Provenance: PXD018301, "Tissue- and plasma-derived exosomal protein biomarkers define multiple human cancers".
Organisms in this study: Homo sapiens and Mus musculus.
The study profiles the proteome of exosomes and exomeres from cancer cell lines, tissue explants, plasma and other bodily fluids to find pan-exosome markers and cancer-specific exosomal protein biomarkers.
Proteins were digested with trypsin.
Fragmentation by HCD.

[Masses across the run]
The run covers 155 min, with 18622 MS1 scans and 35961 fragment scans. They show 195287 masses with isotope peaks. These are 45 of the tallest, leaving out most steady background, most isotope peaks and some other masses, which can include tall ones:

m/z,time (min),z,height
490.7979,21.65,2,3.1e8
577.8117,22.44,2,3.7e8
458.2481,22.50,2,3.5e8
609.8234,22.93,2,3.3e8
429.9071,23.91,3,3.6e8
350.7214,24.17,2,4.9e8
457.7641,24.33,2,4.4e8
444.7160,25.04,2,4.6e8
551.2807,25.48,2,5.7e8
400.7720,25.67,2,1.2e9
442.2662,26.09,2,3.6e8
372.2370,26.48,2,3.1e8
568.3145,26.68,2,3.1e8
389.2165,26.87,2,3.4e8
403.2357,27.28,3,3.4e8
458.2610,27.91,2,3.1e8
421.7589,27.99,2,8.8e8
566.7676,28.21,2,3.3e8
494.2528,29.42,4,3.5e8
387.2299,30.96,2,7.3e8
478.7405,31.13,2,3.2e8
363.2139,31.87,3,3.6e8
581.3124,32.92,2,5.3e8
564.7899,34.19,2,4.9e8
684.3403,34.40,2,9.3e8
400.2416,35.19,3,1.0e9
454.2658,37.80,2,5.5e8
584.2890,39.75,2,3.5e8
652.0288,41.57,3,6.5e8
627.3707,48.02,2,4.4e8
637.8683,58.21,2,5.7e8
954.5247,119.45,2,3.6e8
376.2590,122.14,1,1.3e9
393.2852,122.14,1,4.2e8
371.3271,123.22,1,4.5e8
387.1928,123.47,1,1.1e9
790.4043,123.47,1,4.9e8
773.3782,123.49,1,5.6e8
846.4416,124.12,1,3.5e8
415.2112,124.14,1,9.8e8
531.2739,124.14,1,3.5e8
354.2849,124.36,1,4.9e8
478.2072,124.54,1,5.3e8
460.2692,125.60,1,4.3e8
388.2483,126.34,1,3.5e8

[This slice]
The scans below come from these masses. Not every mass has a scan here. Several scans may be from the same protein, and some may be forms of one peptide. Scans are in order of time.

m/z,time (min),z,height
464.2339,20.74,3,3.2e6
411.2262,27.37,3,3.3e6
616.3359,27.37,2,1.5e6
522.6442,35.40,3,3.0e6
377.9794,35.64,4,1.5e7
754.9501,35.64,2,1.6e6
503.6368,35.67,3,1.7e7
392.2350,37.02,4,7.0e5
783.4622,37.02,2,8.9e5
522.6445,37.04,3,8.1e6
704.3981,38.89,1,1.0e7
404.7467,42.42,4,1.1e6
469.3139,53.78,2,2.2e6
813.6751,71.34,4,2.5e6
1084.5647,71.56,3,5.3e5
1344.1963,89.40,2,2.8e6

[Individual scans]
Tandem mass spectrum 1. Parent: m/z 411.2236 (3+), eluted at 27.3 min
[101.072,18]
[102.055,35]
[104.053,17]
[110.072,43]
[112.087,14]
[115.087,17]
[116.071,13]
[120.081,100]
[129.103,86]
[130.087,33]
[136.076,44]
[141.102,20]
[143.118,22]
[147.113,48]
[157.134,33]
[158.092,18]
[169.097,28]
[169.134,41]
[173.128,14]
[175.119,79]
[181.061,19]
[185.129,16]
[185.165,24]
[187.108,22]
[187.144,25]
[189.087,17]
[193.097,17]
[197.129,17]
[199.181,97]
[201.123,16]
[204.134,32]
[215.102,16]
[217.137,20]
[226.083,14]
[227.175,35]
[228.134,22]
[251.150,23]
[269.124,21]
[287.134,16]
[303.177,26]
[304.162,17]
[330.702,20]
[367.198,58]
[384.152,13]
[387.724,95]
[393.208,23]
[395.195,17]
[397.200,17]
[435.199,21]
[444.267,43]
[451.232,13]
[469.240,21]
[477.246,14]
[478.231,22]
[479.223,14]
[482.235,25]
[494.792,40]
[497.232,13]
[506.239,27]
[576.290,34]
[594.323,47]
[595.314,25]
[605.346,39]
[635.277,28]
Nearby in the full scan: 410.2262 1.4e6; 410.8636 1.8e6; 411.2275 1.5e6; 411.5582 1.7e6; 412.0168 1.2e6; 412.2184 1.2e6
Interpreted peaks:
- y_1 +R, 175.119
- y_5++, 330.702
- y_6++ +N, 387.724
- y_7++ +L, 444.267
- y_8++ +T, 494.792
- y_1-NH3, 158.092
- b_2-H2O, 226.083
- a_1, 102.055
- imm. M, 104.053
- imm. R-NH3, 112.087
Matches: {"ENTLNMVVRR": 0.99}
Protein: Serine protease HTRA1 (Htra1, Q9R118)

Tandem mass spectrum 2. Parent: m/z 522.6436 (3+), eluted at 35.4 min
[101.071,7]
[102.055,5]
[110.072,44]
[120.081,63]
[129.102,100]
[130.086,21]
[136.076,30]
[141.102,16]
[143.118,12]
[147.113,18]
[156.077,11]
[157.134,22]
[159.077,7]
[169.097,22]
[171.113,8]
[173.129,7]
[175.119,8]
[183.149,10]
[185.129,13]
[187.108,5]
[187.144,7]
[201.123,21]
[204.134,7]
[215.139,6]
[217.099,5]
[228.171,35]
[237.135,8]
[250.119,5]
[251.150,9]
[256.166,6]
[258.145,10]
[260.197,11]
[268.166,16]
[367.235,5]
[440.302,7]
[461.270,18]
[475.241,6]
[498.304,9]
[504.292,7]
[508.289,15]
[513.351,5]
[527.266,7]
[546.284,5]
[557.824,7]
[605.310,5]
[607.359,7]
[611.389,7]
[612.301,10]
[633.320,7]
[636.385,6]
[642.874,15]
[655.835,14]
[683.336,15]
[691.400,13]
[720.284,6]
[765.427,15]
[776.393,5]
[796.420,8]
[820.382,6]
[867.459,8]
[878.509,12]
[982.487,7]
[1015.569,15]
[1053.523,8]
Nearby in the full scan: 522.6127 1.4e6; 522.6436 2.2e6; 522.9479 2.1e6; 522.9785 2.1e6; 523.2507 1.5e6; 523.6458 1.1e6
Interpreted peaks:
- y_1 +K, 147.113
- y_5, 765.427
- y_6 +I, 878.509
- y_7 +H, 1015.569
- y_7++, 508.289
- y_8++ +V, 557.824
- y_9++ +V, 607.359
- y_10++ +A, 642.874
- y_11++ +P, 691.400
- y_11+++, 461.270
- b_2 +IA, 185.129
- y_1-H2O, 129.102
- y_1-NH3, 130.086
- a_2, 157.134
- int. PAV, 268.166
- int. PAVV, 367.235
- int. PAVVH, 504.292
- imm. H, 110.072
- imm. Y, 136.076
Matches: {"IAPAVVHIE(cam)LYRK": 0.30}
Protein: Serine protease HTRA1 (Htra1, Q9R118), if the peptide is right

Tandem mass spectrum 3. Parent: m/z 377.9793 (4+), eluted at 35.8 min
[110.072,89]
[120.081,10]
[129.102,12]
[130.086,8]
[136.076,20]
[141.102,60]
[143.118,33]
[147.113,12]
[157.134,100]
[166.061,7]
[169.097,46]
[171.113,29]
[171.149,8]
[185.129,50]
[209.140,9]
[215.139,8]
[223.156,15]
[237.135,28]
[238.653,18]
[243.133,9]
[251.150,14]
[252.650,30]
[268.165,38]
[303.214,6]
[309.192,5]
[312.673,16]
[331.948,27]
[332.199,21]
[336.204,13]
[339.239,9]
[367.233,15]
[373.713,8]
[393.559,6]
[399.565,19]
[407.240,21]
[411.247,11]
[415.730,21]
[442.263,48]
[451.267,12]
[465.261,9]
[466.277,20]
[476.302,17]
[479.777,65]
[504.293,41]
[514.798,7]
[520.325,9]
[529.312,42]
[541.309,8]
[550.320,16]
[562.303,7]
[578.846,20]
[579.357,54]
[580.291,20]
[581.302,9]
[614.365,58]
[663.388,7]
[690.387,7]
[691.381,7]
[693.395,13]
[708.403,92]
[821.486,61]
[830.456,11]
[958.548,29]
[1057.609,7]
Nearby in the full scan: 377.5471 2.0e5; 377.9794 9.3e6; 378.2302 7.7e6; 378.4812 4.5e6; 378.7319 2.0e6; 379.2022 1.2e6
Interpreted peaks:
- y_1 +K, 147.113
- y_2 +R, 303.214
- y_3 +Y, 466.277
- y_4 +L, 579.357
- y_5 +E, 708.403
- y_6 +I, 821.486
- y_6++, 411.247
- y_7 +H, 958.548
- y_7++, 479.777
- y_8 +V, 1057.609
- y_8++, 529.312
- y_9++ +V, 578.846
- y_10++ +A, 614.365
- y_11+++ +P, 442.263
- y_11++++, 331.948
- b_2 +IA, 185.129
- y_1-H2O, 129.102
- y_1-NH3, 130.086
- y_5-H2O, 690.387
- y_5-NH3, 691.381
- a_2, 157.134
- int. AP-CO, 141.102
- int. AV-CO, 143.118
- int. AP, 169.097
- int. AV, 171.113
- int. VH-CO, 209.140
- int. IE-CO, 215.139
- int. HI-CO, 223.156
- int. VH, 237.135
- int. IE, 243.133
- int. HI, 251.150
- int. PAV, 268.165
- int. VVH, 336.204
- int. PAVV, 367.233
- int. AVVH, 407.240
- int. PAVVH, 504.293
- imm. H, 110.072
- imm. Y, 136.076
- y_11++++ isotope, 332.199
Matches: {"IAPAVVHIELYRK": 0.99}
Protein: Serine protease HTRA1 (Htra1, Q9R118)

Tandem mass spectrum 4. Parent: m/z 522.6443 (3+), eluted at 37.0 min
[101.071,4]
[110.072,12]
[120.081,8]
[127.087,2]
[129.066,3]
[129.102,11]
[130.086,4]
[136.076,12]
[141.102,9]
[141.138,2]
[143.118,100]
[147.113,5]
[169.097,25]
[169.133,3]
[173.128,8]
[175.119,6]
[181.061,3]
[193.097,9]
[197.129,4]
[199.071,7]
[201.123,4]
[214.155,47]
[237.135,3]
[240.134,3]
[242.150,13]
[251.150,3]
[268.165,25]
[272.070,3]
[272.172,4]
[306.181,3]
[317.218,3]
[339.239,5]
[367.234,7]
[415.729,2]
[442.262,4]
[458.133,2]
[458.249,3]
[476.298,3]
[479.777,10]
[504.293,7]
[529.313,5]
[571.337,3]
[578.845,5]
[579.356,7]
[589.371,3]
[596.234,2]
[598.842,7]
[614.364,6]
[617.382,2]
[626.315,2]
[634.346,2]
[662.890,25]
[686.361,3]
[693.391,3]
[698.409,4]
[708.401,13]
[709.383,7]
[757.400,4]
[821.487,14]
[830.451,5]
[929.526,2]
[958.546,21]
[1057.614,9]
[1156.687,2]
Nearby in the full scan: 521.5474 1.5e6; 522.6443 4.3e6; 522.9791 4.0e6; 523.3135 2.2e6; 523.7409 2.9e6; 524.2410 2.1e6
Compared with scan 3, this peptide measures about 57.02 Da heavier. The peaks in common include scan 3's y_6, y_7, y_7++, y_8, y_8++, y_9++, y_10++ and y_11+++. Moved by the same mass: that scan's b_2 to 242.150.
Interpreted peaks:
- y_1 +K, 147.113
- y_4 +LYR, 579.356
- y_5 +E, 708.401
- y_6 +I, 821.487
- y_7 +H, 958.546
- y_7++, 479.777
- y_8 +V, 1057.614
- y_8++, 529.313
- y_9 +V, 1156.687
- y_9++, 578.845
- y_10++ +A, 614.364
- y_11++ +P, 662.890
- y_11+++, 442.262
- y_12++ +A, 698.409
- b_2 +(cam)-IA, 242.150
- y_1-H2O, 129.102
- y_1-NH3, 130.086
- a_1, 143.118
- a_2, 214.155
- int. AP-CO, 141.102
- int. AP, 169.097
- int. VH, 237.135
- int. APA, 240.134
- int. HI, 251.150
- int. PAV, 268.165
- int. PAVV, 367.234
- int. PAVVH, 504.293
- imm. H, 110.072
- imm. Y, 136.076
Matches: {"(cam)-IAPAVVHIELYRK": 0.85}
Protein: Serine protease HTRA1 (Htra1, Q9R118)

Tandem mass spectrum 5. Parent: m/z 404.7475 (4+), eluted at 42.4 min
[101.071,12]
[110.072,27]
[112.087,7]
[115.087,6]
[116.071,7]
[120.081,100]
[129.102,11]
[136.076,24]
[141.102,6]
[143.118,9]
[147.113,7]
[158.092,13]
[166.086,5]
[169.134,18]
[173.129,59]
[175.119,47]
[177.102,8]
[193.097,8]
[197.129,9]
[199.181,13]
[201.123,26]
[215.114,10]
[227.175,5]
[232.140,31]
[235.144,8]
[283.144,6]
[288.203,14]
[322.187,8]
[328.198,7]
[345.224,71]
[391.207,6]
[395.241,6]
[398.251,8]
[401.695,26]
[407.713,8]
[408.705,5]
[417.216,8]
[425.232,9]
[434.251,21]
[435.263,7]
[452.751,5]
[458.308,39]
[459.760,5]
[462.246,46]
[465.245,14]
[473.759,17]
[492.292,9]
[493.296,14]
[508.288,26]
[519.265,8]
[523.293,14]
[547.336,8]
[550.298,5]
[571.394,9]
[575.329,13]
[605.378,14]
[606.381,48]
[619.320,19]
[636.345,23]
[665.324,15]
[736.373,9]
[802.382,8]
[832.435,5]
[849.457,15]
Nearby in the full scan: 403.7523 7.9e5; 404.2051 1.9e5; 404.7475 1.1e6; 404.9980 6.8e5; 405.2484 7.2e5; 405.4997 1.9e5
Interpreted peaks:
- y_1 +R, 175.119
- y_2 +G, 232.140
- y_3 +L, 345.224
- y_4 +L, 458.308
- y_5 +L, 571.394
- b_6, 736.373
- b_7 +L, 849.457
- b_7++, 425.232
- b_8++ +P, 473.759
- b_9++ +V, 523.293
- y_1-NH3, 158.092
- y_2-NH3, 215.114
- y_3-NH3, 328.198
- b_7-NH3, 832.435
- b_8-NH3++, 465.245
- a_1, 143.118
- imm. Q, 101.071
- imm. H, 110.072
- imm. R-NH3, 112.087
Matches: {"(cam)-IDHQGKLPVLLLGR": 0.35, "IDH(cam)QGKLPVLLLGR": 0.20, "IDHQGK(cam)LPVLLLGR": 0.10, "ID(cam)HQGKLPVLLLGR": 0.05}
Positional isomers that this scan does not fully resolve.
Protein: Serine protease HTRA1 (Htra1, Q9R118), if the peptide is right

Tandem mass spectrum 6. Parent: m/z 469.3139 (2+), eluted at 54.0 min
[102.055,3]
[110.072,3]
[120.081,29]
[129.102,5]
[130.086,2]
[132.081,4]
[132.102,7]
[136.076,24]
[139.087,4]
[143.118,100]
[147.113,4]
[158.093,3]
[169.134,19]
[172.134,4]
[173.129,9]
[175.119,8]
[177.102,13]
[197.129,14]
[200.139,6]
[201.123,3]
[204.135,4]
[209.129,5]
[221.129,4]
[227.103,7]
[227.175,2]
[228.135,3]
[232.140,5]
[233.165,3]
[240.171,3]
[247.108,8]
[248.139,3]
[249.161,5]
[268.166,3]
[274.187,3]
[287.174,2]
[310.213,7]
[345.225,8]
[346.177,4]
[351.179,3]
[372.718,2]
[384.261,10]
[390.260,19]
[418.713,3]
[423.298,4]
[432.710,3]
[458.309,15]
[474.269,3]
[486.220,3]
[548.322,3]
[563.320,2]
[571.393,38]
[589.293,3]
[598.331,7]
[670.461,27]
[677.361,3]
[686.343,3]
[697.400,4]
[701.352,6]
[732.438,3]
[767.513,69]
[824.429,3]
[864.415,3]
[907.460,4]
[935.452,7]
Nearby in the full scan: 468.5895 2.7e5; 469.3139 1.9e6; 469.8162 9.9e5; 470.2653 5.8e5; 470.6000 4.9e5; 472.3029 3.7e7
Interpreted peaks:
- y_1 +R, 175.119
- y_2 +G, 232.140
- y_3 +L, 345.225
- y_4 +L, 458.309
- y_5 +L, 571.393
- y_6 +V, 670.461
- y_7 +P, 767.513
- y_7++, 384.261
- b_2 +(cam)-LP, 268.166
- y_1-NH3, 158.093
- a_1, 143.118
- a_2, 240.171
- int. PV-CO, 169.134
- int. PV, 197.129
- int. LL, 227.175
- int. PVL, 310.213
- int. PVLL, 423.298
Matches: {"(cam)-LPVLLLGR": 0.90}
Protein: Serine protease HTRA1 (Htra1, Q9R118) (or a close relative)

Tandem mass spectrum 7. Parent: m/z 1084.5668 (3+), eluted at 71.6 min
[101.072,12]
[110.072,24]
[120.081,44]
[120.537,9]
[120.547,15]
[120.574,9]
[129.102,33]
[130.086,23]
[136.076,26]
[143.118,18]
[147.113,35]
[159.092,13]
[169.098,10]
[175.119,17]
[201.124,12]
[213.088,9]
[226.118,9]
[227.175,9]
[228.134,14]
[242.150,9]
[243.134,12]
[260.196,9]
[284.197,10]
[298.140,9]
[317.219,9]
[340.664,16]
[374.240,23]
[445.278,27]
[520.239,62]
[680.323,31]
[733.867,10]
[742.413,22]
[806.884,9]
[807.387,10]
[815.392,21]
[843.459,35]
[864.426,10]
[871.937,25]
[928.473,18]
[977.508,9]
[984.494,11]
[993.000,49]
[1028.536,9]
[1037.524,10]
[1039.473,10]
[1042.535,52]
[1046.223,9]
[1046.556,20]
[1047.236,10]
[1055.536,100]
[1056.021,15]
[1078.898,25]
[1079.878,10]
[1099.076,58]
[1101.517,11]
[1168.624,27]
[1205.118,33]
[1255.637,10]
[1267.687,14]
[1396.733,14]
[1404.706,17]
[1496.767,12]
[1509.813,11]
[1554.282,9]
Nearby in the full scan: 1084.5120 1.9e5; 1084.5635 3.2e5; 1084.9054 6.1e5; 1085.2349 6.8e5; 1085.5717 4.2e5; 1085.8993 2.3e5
Interpreted peaks:
- y_1 +K, 147.113
- y_2 +L, 260.196
- y_3 +G, 317.219
- y_4 +G, 374.240
- y_5 +A, 445.278
- y_8 +PAE, 742.413
- y_9 +T, 843.459
- y_11 +PD, 1055.536
- y_12 +I, 1168.624
- y_13 +V, 1267.687
- y_14 +E, 1396.733
- y_15 +I, 1509.813
- y_29+++, 1046.223
- b_5, 680.323
- b_5++, 340.664
- b_8 +FPD, 1039.473
- b_8++, 520.239
- b_13++, 733.867
- b_14++ +Y, 815.392
- b_15++ +I, 871.937
- b_16++ +I, 928.473
- b_17++ +E, 993.000
- b_18++ +V, 1042.535
- b_19++ +I, 1099.076
- b_21++ +PD, 1205.118
- b_22++ +T, 1255.637
- y_1-H2O, 129.102
- y_1-NH3, 130.086
- y_11-H2O, 1037.524
- b_14-NH3++, 806.884
- b_17-NH3++, 984.494
- prec-NH3+++, 1078.898
- int. PA, 169.098
- int. LS, 201.124
- int. PD, 213.088
- int. II, 227.175
- int. GGL, 228.134
- int. IE, 243.134
- int. PAE, 298.140
- imm. H, 110.072
- imm. F, 120.081
- imm. Y, 136.076
- b_14-NH3++ isotope, 807.387
- y_29+++ isotope, 1046.556
Matches: {"DRHRDFPDVLSGAYIIEVIPDTPAEAGGLK": 0.70, "DRHRDFPDVISGAYIIEVIPDTPAEAGGLK": 0.30}
Leucine and isoleucine cannot be told apart here.
Protein: Serine protease HTRA1 (Htra1, Q9R118)

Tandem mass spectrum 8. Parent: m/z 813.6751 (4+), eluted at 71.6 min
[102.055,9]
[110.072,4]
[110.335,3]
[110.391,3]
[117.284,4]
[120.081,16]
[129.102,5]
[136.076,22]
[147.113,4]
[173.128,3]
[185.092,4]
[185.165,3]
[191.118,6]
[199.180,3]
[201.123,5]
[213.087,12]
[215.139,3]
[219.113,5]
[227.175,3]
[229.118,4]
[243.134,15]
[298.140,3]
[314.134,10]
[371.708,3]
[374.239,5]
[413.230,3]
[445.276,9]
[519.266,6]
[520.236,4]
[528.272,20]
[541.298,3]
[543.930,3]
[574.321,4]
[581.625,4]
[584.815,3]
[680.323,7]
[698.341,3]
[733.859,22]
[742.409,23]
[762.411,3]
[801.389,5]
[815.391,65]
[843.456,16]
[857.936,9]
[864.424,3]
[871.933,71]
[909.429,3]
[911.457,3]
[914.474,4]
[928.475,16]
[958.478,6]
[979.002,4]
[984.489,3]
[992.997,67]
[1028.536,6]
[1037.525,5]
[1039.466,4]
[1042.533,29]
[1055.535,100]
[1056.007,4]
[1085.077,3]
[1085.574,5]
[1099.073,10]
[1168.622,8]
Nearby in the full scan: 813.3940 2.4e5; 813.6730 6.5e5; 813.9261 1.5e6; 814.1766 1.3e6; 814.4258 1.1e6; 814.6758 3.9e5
Interpreted peaks:
- y_1 +K, 147.113
- y_4 +GGL, 374.239
- y_5 +A, 445.276
- y_6 +E, 574.321
- y_8 +PA, 742.409
- y_8++, 371.708
- y_9 +T, 843.456
- y_10 +D, 958.478
- y_11 +P, 1055.535
- y_11++, 528.272
- y_12 +I, 1168.622
- y_12++, 584.815
- b_5, 680.323
- b_8 +FPD, 1039.466
- b_8++, 520.236
- b_12++, 698.341
- b_13++ +A, 733.859
- b_14++ +Y, 815.391
- b_14+++, 543.930
- b_15++ +I, 871.933
- b_15+++, 581.625
- b_16++ +I, 928.475
- b_17++ +E, 992.997
- b_18++ +V, 1042.533
- b_19++ +I, 1099.073
- y_1-H2O, 129.102
- y_9-H2O++, 413.230
- y_11-H2O, 1037.525
- y_11-H2O++, 519.266
- b_17-NH3++, 984.489
- int. LS-CO, 173.128
- int. PD-CO, 185.092
- int. II-CO, 199.180
- int. LS, 201.123
- int. PD, 213.087
- int. IE-CO, 215.139
- int. II, 227.175
- int. EV, 229.118
- int. IE, 243.134
- int. PAE, 298.140
- int. PDT, 314.134
- imm. E, 102.055
- imm. H, 110.072
- imm. F, 120.081
- imm. Y, 136.076
Matches: {"DRHRDFPDVLSGAYIIEVIPDTPAEAGGLK": 0.70, "DRHRDFPDVISGAYIIEVIPDTPAEAGGLK": 0.30}
Leucine and isoleucine cannot be told apart here.
Protein: Serine protease HTRA1 (Htra1, Q9R118)

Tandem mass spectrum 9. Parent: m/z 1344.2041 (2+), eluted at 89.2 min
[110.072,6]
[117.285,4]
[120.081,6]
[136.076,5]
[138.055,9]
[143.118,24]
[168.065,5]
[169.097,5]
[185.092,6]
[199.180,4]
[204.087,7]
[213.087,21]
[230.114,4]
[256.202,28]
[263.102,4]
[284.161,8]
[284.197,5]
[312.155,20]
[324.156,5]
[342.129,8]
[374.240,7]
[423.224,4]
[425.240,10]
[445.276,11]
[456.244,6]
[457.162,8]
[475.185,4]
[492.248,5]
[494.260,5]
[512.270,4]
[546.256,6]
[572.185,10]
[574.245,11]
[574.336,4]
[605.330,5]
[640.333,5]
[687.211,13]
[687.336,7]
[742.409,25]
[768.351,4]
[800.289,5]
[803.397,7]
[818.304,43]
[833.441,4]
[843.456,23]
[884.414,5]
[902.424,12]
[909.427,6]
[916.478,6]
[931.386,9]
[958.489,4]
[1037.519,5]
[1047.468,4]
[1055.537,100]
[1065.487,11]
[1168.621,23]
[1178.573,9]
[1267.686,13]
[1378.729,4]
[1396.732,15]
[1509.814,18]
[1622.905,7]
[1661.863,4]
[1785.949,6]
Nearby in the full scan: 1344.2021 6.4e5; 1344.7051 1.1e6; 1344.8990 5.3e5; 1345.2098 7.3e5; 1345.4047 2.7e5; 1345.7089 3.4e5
Interpreted peaks:
- y_4, 374.240
- y_5 +A, 445.276
- y_8 +PAE, 742.409
- y_9 +T, 843.456
- y_10 +D, 958.489
- y_11 +P, 1055.537
- y_12 +I, 1168.621
- y_13 +V, 1267.686
- y_14 +E, 1396.732
- y_15 +I, 1509.814
- y_16 +I, 1622.905
- y_17 +Y, 1785.949
- b_2 +DF, 263.102
- b_4 +PD, 475.185
- b_5 +V, 574.245
- b_6 +L, 687.336
- b_9 +SGA, 902.424
- b_10 +Y, 1065.487
- b_11 +I, 1178.573
- y_11-H2O, 1037.519
- y_14-H2O, 1378.729
- b_9-H2O, 884.414
- a_5, 546.256
- int. PA, 169.097
- int. PD-CO, 185.092
- int. PD, 213.087
- int. PDV, 312.155
- int. PDVL, 425.240
- int. PDVLS, 512.270
- imm. F, 120.081
- imm. Y, 136.076
Matches: {"DFPDVLSGAYIIEVIPDTPAEAGGLK": 0.65, "DFPDVISGAYIIEVIPDTPAEAGGLK": 0.25}
Leucine and isoleucine cannot be told apart here.
Protein: Serine protease HTRA1 (Htra1, Q9R118)

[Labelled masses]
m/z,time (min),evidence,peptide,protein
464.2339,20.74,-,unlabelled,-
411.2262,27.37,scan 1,ENTLNMVVRR,Htra1
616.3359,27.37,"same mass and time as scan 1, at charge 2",ENTLNMVVRR,Htra1
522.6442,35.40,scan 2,IAPAVVHIE(cam)LYRK (only a guess),"Htra1, if the peptide is right"
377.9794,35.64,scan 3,IAPAVVHIELYRK,Htra1
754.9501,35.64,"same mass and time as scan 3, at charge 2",IAPAVVHIELYRK,Htra1
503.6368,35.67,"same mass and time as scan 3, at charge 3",IAPAVVHIELYRK,Htra1
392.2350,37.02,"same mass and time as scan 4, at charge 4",(cam)-IAPAVVHIELYRK,Htra1
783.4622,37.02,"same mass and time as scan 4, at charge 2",(cam)-IAPAVVHIELYRK,Htra1
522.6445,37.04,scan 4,(cam)-IAPAVVHIELYRK,Htra1
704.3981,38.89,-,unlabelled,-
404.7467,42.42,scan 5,(cam)-IDHQGKLPVLLLGR (only a guess),"Htra1, if the peptide is right"
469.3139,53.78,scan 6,(cam)-LPVLLLGR,Htra1 (or a close relative)
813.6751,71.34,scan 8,DRHRDFPDVLSGAYIIEVIPDTPAEAGGLK (I or L uncertain),Htra1
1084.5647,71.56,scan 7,DRHRDFPDVLSGAYIIEVIPDTPAEAGGLK (I or L uncertain),Htra1
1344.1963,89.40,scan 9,DFPDVLSGAYIIEVIPDTPAEAGGLK (I or L uncertain),Htra1

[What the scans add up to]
- Scans 1, 3, 4, 6, 7, 8 and 9: 5 peptides of Serine protease HTRA1 (Htra1, Q9R118). These scans cover residues 179-191, 262-269, 400-429 and 455-464 of its 480 residues. 1 of the peptides could also come from a close relative. Scans 2 and 5 may belong here too.